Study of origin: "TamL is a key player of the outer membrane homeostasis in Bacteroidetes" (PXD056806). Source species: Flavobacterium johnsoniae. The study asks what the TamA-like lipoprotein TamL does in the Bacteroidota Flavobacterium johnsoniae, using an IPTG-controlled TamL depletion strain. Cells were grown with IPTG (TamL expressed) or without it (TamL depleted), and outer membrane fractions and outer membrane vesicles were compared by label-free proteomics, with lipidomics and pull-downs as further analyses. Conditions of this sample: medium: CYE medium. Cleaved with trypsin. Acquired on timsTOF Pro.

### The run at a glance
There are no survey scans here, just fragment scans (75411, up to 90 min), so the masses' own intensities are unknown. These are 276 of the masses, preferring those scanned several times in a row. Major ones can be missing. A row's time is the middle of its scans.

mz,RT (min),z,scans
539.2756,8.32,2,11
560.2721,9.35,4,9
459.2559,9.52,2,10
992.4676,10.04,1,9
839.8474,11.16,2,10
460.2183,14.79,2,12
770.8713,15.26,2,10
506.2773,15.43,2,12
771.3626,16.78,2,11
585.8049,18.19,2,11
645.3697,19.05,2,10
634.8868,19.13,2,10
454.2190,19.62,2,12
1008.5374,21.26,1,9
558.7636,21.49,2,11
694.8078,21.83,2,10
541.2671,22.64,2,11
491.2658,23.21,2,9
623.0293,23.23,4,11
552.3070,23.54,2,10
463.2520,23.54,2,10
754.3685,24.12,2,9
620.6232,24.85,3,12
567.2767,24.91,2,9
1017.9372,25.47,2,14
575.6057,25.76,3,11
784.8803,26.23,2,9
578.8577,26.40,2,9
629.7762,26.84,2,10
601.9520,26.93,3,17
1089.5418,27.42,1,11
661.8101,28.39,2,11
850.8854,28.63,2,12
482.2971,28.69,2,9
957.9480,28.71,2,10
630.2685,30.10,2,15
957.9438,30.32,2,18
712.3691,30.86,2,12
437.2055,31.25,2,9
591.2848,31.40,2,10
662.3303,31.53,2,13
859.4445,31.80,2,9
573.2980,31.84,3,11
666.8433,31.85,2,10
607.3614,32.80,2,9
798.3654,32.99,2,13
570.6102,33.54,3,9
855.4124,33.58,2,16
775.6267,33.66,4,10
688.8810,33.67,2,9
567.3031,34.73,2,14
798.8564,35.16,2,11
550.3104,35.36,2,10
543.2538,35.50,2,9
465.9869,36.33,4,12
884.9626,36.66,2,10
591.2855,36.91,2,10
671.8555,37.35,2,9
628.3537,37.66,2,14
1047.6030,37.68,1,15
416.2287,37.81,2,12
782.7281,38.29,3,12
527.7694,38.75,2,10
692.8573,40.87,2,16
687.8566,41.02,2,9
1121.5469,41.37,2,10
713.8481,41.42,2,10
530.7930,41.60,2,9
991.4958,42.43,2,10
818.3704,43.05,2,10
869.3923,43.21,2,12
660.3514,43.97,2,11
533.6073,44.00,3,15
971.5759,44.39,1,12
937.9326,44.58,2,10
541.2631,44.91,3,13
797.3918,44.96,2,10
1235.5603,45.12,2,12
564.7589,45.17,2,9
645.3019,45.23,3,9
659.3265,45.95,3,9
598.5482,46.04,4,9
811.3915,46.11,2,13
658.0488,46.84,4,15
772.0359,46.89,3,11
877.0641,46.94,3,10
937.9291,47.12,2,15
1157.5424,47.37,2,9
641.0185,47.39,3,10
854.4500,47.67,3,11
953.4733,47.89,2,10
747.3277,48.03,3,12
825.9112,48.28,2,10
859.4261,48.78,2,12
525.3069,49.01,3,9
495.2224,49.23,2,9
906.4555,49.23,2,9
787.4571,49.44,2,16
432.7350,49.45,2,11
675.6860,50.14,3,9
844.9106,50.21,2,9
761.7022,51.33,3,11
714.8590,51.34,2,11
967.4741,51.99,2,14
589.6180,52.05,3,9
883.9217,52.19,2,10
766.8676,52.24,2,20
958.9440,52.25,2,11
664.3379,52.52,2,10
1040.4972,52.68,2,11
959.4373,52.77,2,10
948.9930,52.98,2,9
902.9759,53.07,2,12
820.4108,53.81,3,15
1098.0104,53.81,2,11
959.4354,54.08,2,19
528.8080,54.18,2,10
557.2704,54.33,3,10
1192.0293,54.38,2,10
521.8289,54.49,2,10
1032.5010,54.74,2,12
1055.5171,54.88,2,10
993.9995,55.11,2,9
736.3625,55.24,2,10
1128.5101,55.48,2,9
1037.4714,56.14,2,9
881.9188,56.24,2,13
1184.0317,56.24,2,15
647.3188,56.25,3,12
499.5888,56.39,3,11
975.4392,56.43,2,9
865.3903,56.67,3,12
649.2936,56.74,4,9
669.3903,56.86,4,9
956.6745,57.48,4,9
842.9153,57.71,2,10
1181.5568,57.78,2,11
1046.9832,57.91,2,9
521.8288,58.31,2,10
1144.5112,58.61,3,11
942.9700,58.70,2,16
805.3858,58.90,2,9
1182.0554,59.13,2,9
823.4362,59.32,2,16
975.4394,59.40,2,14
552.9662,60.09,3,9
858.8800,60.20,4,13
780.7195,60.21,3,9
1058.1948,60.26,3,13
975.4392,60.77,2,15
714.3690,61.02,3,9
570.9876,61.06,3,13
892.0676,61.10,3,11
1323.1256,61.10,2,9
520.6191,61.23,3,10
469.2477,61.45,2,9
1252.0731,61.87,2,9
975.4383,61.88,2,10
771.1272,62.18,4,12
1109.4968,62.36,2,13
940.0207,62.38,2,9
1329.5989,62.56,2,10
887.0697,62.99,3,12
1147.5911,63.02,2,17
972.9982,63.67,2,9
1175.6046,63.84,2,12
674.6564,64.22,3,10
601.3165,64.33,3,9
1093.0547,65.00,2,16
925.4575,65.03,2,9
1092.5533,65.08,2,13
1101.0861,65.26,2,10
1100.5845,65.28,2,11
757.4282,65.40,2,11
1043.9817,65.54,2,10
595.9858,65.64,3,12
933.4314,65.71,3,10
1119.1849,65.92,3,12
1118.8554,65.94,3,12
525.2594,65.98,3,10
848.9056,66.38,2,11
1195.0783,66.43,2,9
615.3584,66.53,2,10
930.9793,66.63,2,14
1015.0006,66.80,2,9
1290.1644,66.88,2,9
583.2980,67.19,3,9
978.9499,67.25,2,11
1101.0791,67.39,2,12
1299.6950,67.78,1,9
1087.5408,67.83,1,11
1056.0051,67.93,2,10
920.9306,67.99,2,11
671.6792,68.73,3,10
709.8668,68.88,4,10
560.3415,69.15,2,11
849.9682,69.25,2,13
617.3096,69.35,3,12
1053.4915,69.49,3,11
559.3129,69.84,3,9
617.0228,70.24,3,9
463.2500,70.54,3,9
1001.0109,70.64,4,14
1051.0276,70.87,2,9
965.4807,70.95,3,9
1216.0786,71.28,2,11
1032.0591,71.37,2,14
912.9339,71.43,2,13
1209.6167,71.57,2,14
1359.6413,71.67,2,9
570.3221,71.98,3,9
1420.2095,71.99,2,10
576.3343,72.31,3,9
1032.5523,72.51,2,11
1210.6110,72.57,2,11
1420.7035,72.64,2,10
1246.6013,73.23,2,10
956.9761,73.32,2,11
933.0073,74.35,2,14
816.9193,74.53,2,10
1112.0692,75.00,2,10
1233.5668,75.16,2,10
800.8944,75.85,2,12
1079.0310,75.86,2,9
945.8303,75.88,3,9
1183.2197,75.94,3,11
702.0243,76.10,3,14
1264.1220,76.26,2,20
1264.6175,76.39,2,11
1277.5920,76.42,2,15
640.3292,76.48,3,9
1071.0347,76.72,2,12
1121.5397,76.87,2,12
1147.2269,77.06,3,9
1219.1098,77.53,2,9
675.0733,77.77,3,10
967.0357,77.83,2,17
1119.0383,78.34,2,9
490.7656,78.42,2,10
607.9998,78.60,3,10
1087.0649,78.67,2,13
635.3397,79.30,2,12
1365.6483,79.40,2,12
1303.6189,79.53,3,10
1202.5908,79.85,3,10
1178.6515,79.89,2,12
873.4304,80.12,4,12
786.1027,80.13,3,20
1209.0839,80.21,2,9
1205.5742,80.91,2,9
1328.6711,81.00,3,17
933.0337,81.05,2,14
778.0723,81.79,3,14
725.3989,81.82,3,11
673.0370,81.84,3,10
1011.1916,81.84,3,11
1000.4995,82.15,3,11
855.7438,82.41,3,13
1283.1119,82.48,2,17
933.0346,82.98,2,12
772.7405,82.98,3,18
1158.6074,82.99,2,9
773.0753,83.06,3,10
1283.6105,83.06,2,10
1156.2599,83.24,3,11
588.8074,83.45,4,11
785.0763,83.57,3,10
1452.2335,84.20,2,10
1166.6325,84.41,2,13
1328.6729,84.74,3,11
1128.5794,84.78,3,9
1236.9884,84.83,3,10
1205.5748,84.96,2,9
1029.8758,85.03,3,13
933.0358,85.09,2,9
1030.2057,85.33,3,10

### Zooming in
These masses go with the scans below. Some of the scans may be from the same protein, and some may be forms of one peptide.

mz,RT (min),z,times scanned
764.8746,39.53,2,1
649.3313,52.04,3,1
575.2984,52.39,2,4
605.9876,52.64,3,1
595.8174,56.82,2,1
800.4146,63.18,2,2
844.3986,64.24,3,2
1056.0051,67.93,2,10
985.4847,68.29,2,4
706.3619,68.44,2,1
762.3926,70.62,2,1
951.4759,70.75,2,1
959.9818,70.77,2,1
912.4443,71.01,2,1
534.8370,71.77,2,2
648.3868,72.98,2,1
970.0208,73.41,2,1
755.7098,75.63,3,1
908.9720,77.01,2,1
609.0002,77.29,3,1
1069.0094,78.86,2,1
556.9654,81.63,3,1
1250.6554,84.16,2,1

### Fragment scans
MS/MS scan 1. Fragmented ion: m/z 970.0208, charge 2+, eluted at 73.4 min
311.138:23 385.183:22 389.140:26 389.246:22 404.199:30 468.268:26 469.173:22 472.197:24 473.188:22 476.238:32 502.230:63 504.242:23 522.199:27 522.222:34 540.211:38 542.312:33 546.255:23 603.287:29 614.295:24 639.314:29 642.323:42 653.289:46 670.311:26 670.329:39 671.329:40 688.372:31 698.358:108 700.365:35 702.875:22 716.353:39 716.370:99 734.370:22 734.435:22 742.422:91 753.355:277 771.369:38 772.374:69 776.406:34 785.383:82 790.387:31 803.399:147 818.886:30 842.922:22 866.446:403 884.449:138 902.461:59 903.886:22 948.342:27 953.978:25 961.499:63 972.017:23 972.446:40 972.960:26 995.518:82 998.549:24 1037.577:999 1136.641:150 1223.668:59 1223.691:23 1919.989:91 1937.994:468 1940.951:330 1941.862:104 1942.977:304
Proposed peptide: GMEALTLSVPPTPGNSIVR (probable)
Assignments:
b5 502.230
b6 603.287
a7 688.372
b7-H2O 698.358
b7 716.370
y7 742.422
b8-H2O 785.383
b8 803.399
b9-H2O 884.449
b9 902.461
prec-NH3^2+ 961.499
y10 1037.577
y11 1136.641
y12 1223.668

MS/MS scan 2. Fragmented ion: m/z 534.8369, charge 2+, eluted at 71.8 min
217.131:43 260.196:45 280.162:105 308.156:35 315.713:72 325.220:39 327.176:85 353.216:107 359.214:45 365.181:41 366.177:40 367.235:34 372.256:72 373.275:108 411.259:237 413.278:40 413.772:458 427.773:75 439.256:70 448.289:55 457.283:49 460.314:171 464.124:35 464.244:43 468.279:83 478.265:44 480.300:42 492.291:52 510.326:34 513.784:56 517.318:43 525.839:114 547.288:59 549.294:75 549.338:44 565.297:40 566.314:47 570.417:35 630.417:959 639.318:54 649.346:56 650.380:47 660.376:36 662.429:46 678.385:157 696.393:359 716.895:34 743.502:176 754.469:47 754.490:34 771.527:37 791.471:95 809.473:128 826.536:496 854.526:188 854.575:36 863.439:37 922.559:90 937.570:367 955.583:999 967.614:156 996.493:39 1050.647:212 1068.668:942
Proposed peptide: LET[Dehydrated]LGLSIIK (probable)
Assignments:
y2 260.196
b3-H2O 308.156
y6^2+ 315.713
int T[Dehydrated]LGL 367.235
y7^2+ 372.256
y3 373.275
a4 411.259
y8^2+ 413.772
b4 439.256
y4 460.314
b5-H2O 478.265
prec-H2O^2+ 525.839
y6 630.417
b7-H2O 678.385
b7 696.393
y7 743.502
b8-H2O 791.471
b8 809.473
y8 826.536
b9 922.559
y9-H2O 937.570
y9 955.583
prec 1068.668

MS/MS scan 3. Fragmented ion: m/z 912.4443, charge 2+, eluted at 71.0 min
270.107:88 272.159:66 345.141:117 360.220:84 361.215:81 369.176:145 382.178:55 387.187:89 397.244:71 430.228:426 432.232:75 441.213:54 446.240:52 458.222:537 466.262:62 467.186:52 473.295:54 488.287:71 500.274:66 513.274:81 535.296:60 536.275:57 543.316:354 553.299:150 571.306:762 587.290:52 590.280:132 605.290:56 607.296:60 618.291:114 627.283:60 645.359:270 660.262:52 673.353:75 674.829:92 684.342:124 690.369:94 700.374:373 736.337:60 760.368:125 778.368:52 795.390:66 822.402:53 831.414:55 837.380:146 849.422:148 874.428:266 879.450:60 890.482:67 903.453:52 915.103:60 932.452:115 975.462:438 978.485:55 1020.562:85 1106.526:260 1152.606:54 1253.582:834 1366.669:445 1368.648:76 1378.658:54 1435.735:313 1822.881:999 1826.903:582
Proposed peptide: ASEGLIFMTNDGDIVNK (secure)
Assignments:
b3-H2O 270.107
b4 345.141
y3 360.220
int SEGL 387.187
a5 430.228
b5 458.222
a6 543.316
b6-H2O 553.299
b6 571.306
y11-H2O^2+ 618.291
y11^2+ 627.283
y6 645.359
y12-H2O^2+ 674.829
b7-H2O 700.374
y14-NH3^2+ 760.368
b8-H2O 831.414
b8 849.422
y8 874.428
prec-H2O^2+ 903.453
b9-H2O 932.452
y9 975.462
y10 1106.526
y11 1253.582
y12 1366.669

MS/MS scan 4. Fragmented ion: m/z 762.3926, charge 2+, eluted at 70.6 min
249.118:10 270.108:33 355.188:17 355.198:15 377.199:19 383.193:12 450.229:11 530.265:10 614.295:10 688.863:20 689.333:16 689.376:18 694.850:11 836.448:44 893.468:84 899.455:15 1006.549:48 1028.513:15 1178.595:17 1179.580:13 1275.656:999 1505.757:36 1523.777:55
Proposed peptide: FTPGDLGFQAIETK (secure)
Assignments:
b2 249.118
int PGD 270.108
y3 377.199
int PGDL 383.193
y13^2+ 688.863
y6 689.376
y7 836.448
y8 893.468
y9 1006.549
y11 1178.595
y12 1275.656

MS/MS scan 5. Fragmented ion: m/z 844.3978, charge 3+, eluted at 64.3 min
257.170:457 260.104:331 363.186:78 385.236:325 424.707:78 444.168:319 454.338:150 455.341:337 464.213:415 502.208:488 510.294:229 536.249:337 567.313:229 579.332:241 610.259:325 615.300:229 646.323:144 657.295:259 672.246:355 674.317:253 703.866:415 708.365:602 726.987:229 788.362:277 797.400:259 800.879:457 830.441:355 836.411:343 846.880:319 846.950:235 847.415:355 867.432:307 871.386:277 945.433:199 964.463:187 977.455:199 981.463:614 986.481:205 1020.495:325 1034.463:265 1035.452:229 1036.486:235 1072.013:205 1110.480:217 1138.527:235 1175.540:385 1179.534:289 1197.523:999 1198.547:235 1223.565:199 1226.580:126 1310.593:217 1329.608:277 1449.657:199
Proposed peptide: MAGIYHNSAYIIDTDGTEAGLYR (probable)
Assignments:
b3 260.104
y8-H2O^2+ 424.707
b9-H2O^2+ 464.213
b5 536.249
y5 579.332
y6 708.365
b9 945.433
y9 981.463
y11-H2O 1179.534
y11 1197.523
y12 1310.593
b13 1449.657

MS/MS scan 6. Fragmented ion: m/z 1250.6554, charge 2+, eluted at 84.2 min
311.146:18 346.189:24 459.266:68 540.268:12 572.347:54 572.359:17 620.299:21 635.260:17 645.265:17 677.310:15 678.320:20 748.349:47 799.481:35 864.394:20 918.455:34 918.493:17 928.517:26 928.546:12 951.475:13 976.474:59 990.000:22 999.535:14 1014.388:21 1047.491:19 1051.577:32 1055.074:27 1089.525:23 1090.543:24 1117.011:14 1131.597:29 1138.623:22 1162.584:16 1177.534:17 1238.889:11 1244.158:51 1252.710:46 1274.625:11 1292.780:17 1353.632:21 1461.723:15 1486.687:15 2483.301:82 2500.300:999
Proposed peptide: LDYIDGADLIANNAIEQVILNGR (secure)
Assignments:
y3 346.189
y4 459.266
y5 572.347
b5 620.299
b6 677.310
b7 748.349
y7 799.481
y8 928.517
b9 976.474
y19-NH3^2+ 990.000
y20^2+ 1055.074
b10 1089.525
b12 1274.625
prec 2500.300

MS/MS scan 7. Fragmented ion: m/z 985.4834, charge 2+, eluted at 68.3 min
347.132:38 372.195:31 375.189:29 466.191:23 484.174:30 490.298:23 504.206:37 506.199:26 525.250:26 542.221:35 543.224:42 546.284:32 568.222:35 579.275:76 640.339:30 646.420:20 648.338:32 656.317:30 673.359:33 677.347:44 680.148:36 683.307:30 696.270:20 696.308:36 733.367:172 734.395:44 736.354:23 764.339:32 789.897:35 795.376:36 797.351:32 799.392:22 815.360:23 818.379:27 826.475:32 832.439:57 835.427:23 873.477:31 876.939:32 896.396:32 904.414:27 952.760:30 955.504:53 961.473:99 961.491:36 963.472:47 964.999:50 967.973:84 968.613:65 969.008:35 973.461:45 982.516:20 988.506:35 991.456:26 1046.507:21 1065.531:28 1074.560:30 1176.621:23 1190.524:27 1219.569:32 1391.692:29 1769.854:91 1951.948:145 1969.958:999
Proposed peptide: SLSSGFDTTLEVDQETLK (probable)
Assignments:
b4 375.189
b6 579.275
y6 733.367
y7 832.439
b9 896.396
y8 961.491
b10-H2O 991.456
y9 1074.560
b12-H2O 1219.569
y12 1391.692
y16 1769.854
prec 1969.958

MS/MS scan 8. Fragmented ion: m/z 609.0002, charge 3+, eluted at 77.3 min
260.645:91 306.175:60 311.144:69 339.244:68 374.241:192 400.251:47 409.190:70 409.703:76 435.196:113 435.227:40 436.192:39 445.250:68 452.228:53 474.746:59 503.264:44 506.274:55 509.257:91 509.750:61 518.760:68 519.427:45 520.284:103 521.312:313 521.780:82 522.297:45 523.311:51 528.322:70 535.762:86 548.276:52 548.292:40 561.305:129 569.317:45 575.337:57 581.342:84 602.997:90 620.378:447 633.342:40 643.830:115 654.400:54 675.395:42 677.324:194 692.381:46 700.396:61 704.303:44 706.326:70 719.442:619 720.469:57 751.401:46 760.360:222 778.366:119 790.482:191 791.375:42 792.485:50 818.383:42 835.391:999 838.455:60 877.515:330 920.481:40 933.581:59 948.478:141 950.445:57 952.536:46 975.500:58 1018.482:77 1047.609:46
Proposed peptide: RDYIETGLSAVVFGLGK (secure)
Assignments:
y4 374.241
b7-H2O^2+ 409.190
b3 435.196
b8^2+ 474.746
b9-H2O^2+ 509.257
b9-NH3^2+ 509.750
a4 520.284
y5 521.312
b4 548.276
prec-H2O^3+ 602.997
y6 620.378
b12-H2O^2+ 643.830
b5 677.324
y7 719.442
b6-H2O 760.360
b6 778.366
y8 790.482
b7-NH3 818.383
b7 835.391
y9 877.515
a8 920.481
b8 948.478
b9-NH3 1018.482
y11 1047.609

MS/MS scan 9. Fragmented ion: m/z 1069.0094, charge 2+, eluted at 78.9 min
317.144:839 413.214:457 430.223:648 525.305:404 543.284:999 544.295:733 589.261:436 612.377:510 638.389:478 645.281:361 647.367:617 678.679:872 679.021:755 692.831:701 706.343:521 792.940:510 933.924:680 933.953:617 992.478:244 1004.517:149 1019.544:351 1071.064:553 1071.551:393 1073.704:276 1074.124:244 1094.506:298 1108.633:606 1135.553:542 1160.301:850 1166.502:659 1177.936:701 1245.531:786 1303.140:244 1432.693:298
Proposed peptide: GTIGTLIC[Carbamidomethyl]WDQWYPEAAR (uncertain)
Assignments:
b5 430.223
b6-H2O 525.305
y5 543.284
b7-H2O 638.389
y6 706.343

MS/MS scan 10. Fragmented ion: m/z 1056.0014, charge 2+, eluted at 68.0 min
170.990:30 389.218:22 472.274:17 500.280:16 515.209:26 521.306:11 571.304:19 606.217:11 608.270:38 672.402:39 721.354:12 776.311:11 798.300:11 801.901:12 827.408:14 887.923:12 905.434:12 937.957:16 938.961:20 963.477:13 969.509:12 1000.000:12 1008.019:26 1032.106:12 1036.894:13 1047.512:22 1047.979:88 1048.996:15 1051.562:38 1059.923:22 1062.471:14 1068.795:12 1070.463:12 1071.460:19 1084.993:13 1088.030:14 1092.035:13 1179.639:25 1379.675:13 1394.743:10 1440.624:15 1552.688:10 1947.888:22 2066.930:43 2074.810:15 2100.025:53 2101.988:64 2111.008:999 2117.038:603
Proposed peptide: none found

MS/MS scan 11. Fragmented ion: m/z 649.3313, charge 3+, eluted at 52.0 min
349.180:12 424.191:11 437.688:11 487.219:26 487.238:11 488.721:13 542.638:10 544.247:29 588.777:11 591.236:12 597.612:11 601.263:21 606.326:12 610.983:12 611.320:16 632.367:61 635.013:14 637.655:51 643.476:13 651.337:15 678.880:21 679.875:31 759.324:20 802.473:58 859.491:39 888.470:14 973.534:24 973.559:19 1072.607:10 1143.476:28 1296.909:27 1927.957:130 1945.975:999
Proposed peptide: DGSSKDFHVNGGIGLISSR (probable)
Assignments:
y3 349.180
b8^2+ 437.688
b9^2+ 487.219
b10^2+ 544.247
b12^2+ 601.263
y18^3+ 610.983
y18^3+ iso1 611.320
y6 632.367
y13^2+ 678.880
y8 802.473
y9 859.491
y10 973.534
y11 1072.607

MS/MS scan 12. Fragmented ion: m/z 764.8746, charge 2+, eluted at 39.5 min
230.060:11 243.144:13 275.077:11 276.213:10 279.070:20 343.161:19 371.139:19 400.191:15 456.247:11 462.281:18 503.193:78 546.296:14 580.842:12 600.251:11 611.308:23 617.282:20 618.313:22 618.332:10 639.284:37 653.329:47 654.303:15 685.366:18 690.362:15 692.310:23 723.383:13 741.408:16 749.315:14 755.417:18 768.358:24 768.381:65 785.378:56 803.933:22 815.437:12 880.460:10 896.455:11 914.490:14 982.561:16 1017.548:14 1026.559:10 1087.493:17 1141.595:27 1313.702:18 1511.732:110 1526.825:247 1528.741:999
Proposed peptide: C[Carbamidomethyl]NLDLKPYTYNK (probable)
Assignments:
y2-H2O 243.144
b2 275.077
b3-NH3 371.139
b4 503.193
y6-NH3 768.358
y6 785.378
y7-NH3 896.455
y8 1026.559
y9 1141.595
prec 1528.741

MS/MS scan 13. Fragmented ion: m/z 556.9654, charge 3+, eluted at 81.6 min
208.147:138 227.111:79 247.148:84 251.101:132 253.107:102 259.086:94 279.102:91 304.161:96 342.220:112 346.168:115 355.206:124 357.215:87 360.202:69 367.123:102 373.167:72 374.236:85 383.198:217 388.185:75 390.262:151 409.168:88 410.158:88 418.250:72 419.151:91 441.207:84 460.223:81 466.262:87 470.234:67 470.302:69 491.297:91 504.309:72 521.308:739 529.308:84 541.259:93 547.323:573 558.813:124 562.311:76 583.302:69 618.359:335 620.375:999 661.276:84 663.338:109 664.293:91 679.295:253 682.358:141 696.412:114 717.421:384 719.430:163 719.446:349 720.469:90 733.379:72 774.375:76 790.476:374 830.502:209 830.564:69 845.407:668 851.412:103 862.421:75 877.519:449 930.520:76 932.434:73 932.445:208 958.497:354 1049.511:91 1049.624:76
Relative to scan 8, this peptide measures about 156.10 Da lighter. Shared peaks include scan 8's y4, y5, y6, y7, y8 and y9. Moved by the same mass: scan 8's b7 to 679.295 (b6 here).
Proposed peptide: DYIETGLSAVVFGLGK (secure)
Assignments:
a2 251.101
b2 279.102
y4-NH3 357.215
y4 374.236
y5 521.308
y6 620.375
b6-H2O 661.276
b6 679.295
y7 719.446
b7-H2O 774.375
y8 790.476
y9 877.519
b9-H2O 932.434
b10 1049.511

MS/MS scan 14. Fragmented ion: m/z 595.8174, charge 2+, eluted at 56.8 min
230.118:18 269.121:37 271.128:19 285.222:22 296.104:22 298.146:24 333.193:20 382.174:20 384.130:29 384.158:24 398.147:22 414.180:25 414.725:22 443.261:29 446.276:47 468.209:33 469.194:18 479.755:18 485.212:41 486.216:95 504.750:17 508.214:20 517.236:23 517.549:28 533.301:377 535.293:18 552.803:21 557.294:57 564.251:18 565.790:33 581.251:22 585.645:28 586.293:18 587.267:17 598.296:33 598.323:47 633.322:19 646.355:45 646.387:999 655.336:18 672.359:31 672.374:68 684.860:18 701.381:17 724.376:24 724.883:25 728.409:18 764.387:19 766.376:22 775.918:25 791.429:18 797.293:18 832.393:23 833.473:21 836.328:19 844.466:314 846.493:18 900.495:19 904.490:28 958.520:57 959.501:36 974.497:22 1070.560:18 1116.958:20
Proposed peptide: unknown

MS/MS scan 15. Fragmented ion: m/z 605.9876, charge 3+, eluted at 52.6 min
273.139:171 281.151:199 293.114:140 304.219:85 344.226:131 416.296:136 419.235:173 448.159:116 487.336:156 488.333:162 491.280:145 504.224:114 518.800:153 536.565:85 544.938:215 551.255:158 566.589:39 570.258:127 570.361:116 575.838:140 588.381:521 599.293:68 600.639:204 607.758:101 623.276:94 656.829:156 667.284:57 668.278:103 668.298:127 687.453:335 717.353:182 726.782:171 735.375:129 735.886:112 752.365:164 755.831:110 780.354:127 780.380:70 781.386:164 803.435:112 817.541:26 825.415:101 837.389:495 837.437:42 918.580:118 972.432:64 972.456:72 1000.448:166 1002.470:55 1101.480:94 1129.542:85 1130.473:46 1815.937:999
Proposed peptide: RMSEYLGYEVTALKR (probable); or RM[Oxidation]AEYLGYEVTALKR (outside chance)
The evidence is split between these peptides.
Assignments (first sequence):
y6^2+ 344.226
y3 416.296
y4 487.336
b4 504.224
y9^2+ 518.800
y5 588.381
b5 667.284
y6 687.453
b6 780.380
b7 837.389
a8 972.456
b8 1000.448
prec 1815.937

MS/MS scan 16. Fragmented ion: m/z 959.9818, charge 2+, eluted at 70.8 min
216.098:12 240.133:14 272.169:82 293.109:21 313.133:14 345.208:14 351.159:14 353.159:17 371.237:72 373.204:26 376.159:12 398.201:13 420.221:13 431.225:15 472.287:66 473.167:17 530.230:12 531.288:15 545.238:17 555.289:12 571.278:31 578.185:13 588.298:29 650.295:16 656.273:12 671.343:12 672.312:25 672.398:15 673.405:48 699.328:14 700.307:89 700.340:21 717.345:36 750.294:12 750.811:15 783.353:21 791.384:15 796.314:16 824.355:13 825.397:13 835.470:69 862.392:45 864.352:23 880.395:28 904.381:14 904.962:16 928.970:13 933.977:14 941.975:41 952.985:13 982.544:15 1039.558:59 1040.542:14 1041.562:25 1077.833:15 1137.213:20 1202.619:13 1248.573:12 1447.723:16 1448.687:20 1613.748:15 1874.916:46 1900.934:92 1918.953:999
Proposed peptide: IGTTTNEYGFYSITVPR (secure)
Assignments:
y2 272.169
y3 371.237
b4 373.204
y4 472.287
b6-NH3 571.278
b6 588.298
y6 672.398
b7-H2O 699.328
b7-NH3 700.307
b7 717.345
y7 835.470
b8-H2O 862.392
b8 880.395
y8 982.544
y9 1039.558
y10 1202.619
prec 1918.953

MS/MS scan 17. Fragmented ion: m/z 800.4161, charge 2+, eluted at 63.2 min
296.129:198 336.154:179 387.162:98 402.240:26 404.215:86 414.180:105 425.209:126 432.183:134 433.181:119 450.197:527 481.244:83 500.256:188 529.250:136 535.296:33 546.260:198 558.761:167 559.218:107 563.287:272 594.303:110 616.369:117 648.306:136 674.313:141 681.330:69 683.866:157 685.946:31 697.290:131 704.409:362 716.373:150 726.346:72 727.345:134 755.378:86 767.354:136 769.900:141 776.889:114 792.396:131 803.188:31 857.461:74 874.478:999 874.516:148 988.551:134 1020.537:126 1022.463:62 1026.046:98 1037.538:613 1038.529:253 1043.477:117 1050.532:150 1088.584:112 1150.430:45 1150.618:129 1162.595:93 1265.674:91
Proposed peptide: SFTNIYGNSTLNLR (probable)
Assignments:
b3 336.154
y3 402.240
b4-H2O 432.183
b4 450.197
b5-NH3 546.260
b5 563.287
y5 616.369
b6 726.346
y8-NH3 857.461
y8 874.478
y9 1037.538
y10 1150.618

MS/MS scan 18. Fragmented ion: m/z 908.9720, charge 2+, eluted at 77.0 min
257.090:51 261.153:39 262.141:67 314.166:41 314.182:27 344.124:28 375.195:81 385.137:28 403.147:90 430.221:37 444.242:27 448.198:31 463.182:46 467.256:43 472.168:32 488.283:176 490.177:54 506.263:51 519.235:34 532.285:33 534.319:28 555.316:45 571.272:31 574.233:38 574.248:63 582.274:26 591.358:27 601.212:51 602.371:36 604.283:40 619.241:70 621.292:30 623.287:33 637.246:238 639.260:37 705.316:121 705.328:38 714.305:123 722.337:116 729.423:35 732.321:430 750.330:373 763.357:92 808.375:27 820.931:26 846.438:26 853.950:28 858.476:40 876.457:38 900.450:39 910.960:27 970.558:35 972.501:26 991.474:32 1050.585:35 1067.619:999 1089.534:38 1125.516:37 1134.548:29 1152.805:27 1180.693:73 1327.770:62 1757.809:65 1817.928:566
Proposed peptide: GTEDSFIPIQQILNNK (secure)
Assignments:
y2 261.153
y3 375.195
b4-H2O 385.137
b4 403.147
b5-H2O 472.168
y4 488.283
b5 490.177
y9^2+ 534.319
b6-H2O 619.241
b6 637.246
a7 722.337
y6 729.423
b7-H2O 732.321
b7 750.330
y14-H2O^2+ 820.931
prec-NH3^2+ 900.450
y8 970.558
y9-NH3 1050.585
y9 1067.619
y10 1180.693
y11 1327.770

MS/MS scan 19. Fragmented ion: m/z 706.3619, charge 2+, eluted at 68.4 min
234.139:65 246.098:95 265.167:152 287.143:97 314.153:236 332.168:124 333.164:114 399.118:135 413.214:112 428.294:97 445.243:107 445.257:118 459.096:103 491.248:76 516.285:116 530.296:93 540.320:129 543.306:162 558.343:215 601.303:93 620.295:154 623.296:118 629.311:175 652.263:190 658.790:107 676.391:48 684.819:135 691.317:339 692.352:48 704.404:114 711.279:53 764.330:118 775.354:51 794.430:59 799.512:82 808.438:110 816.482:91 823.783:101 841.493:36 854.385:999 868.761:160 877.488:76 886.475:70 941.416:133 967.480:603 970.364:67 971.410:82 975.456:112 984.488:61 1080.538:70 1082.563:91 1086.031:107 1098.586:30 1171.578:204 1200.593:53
Proposed peptide: MSILIYAESAEGK (secure)
Assignments:
b3-H2O 314.153
b3 332.168
b4 445.243
y5 491.248
b5-H2O 540.320
b5 558.343
y6 620.295
y7 691.317
y8 854.385
y9 967.480
y10 1080.538

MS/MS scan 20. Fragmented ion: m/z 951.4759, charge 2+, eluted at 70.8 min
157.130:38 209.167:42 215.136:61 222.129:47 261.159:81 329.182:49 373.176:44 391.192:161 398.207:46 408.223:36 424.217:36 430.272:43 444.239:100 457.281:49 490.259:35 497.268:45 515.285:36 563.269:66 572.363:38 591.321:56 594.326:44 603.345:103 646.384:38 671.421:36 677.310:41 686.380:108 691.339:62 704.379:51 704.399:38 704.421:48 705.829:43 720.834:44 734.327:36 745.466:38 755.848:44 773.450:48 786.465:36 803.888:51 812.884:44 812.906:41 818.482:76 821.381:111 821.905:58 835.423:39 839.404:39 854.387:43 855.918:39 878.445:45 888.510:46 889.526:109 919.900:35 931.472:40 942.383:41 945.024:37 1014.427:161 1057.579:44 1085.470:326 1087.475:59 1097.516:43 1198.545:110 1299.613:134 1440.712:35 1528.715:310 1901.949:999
Proposed peptide: FLITQTIAC[Carbamidomethyl]YQTASER (secure)
Assignments:
b2 261.159
y3-H2O 373.176
y3 391.192
b4-H2O 457.281
y5 563.269
b5 603.345
b6-H2O 686.380
y6 691.339
b6 704.399
y12-NH3^2+ 705.829
y13-H2O^2+ 755.848
y14-NH3^2+ 812.884
y7 854.387
b8 888.510
y8 1014.427
y9 1085.470
y10 1198.545
y11 1299.613
b12 1440.712
y13 1528.715

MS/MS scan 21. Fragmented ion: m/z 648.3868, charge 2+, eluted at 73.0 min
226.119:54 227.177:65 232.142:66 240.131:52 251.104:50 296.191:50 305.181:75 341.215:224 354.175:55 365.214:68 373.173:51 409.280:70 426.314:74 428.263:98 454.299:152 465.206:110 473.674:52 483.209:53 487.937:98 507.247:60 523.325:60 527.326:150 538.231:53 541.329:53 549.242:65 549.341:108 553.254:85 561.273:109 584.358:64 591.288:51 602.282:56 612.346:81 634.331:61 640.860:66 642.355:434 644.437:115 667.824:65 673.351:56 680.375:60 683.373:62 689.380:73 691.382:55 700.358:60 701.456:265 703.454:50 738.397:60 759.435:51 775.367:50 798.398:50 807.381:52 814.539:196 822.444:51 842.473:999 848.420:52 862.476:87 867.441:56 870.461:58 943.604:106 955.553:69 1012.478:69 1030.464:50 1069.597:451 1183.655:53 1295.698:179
Proposed peptide: IINISLDVPVGR (secure)
Assignments:
b2 227.177
y2 232.142
b3 341.215
y4 428.263
b4 454.299
b5-H2O 523.325
y5 527.326
b5 541.329
y6 642.355
y8 842.473
y9 955.553
y10 1069.597

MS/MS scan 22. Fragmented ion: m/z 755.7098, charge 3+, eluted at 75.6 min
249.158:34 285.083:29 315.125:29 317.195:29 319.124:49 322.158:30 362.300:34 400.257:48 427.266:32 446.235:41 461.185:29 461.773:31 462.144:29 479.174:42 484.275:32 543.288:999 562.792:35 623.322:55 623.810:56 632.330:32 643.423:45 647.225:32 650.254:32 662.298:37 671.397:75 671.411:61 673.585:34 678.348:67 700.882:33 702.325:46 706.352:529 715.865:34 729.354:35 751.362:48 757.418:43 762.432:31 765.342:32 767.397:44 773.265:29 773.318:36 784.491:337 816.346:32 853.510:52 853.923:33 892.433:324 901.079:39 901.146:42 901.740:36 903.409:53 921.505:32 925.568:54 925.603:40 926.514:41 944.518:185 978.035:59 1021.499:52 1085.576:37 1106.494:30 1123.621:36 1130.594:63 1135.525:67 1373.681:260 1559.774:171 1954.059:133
Proposed peptide: KGTIGTLIC[Carbamidomethyl]WDQWYPEAAR (secure)
Assignments:
y3 317.195
b4 400.257
y4 446.235
int C[Carbamidomethyl]WD 462.144
y5 543.288
b11^2+ 623.322
b7 671.411
b12-H2O^2+ 678.348
y6 706.352
b8 784.491
y7 892.433
b9-H2O 926.514
b9 944.518
b10 1130.594
y9 1135.525
b12 1373.681
b13 1559.774

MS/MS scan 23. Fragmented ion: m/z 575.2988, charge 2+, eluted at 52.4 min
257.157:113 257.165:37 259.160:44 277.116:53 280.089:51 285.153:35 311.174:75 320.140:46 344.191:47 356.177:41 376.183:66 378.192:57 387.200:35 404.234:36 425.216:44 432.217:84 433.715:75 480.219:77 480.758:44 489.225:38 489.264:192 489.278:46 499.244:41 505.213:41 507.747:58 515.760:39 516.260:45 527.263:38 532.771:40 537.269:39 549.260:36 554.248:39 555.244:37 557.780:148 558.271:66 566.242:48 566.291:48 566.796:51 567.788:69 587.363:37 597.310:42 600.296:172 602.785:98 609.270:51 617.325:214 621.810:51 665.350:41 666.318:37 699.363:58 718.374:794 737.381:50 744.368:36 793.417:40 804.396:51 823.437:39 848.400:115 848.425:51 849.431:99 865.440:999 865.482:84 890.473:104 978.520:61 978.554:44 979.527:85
Proposed peptide: GNIFTQLNDK (secure)
Assignments:
a3 257.157
b3 285.153
y3 376.183
b4 432.217
y8-H2O^2+ 480.758
y4 489.264
prec-H2O^2+ 566.291
prec-NH3^2+ 566.796
y5-NH3 600.296
y5 617.325
y6 718.374
y7-NH3 848.425
y7 865.440
y8 978.520

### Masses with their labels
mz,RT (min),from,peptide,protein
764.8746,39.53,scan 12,C[Carbamidomethyl]NLDLKPYTYNK,Lycopene beta and epsilon cyclase (A5FLG7)
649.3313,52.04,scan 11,DGSSKDFHVNGGIGLISSR,isocitrate dehydrogenase (NADP(+)) (A5FHV3)
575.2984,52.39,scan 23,GNIFTQLNDK,Phosphoglycerol transferase MdoB (A0A1M6Y1X4)
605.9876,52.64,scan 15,RMSEYLGYEVTALKR,Pseudouridine synthase (Q8RIU2)
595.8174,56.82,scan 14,unlabelled,-
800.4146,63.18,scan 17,SFTNIYGNSTLNLR,isocitrate dehydrogenase (NADP(+)) (A5FHV3)
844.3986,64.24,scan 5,MAGIYHNSAYIIDTDGTEAGLYR,Nitrilase/cyanide hydratase and apolipoprotein N-acyltransferase (A5FEE2)
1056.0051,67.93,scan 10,unlabelled,-
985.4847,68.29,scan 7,SLSSGFDTTLEVDQETLK,UDP-glucose/GDP-mannose dehydrogenase (A5FN34)
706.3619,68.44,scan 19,MSILIYAESAEGK,"Electron transfer flavoprotein, alpha subunit (A5FJW0)"
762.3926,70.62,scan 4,FTPGDLGFQAIETK,Nitrilase/cyanide hydratase and apolipoprotein N-acyltransferase (A5FEE2)
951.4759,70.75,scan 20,FLITQTIAC[Carbamidomethyl]YQTASER,Phosphoglycerol transferase MdoB (A0A1M6Y1X4)
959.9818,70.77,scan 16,IGTTTNEYGFYSITVPR,isocitrate dehydrogenase (NADP(+)) (A5FHV3)
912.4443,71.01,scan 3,ASEGLIFMTNDGDIVNK,Pseudouridine synthase (Q8RIU2)
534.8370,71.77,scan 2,LET[Dehydrated]LGLSIIK,"Two component transcriptional regulator, LuxR family (A0A1M5FV01)"
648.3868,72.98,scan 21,IINISLDVPVGR,Pseudouridine synthase (Q8RIU2)
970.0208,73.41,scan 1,GMEALTLSVPPTPGNSIVR,Phosphoglycerol transferase MdoB (A0A1M6Y1X4)
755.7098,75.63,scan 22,KGTIGTLIC[Carbamidomethyl]WDQWYPEAAR,Nitrilase/cyanide hydratase and apolipoprotein N-acyltransferase (A5FEE2)
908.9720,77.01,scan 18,GTEDSFIPIQQILNNK,Conserved hypothetical membrane protein (A5FH48)
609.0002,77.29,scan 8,RDYIETGLSAVVFGLGK,nuoL
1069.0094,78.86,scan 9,GTIGTLIC[Carbamidomethyl]WDQWYPEAAR (uncertain),"Nitrilase/cyanide hydratase and apolipoprotein N-acyltransferase (A5FEE2), if the peptide is right"
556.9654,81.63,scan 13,DYIETGLSAVVFGLGK,nuoL
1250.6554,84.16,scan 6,LDYIDGADLIANNAIEQVILNGR,isocitrate dehydrogenase (NADP(+)) (A5FHV3)

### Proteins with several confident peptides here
- Scans 1, 20 and 23: 3 peptides of Phosphoglycerol transferase MdoB (SAMN05444388_1256, A0A1M6Y1X4). These scans cover residues 331-349, 596-605 and 630-645 of its 656 residues.
- Scans 3, 15 and 21: 3 peptides of Pseudouridine synthase (Q8RIU2). These scans cover residues 107-123, 189-203 and 206-217 of its 304 residues.
- Scans 4, 5 and 22: 3 peptides of Nitrilase/cyanide hydratase and apolipoprotein N-acyltransferase (Fjoh_3416, A5FEE2). These scans cover residues 95-117 and 133-165 of its 296 residues. Scan 9 may belong here too.
- Scans 6, 11, 16 and 17: 4 peptides of isocitrate dehydrogenase (NADP(+)) (Fjoh_2180, A5FHV3). These scans cover residues 52-68, 232-250, 323-336 and 589-611 of its 793 residues.
- Scans 8 and 13: 2 peptides of NADH dehydrogenase subunit L (nuoL, A5FKJ6). These scans cover residues 572-588 of its 627 residues.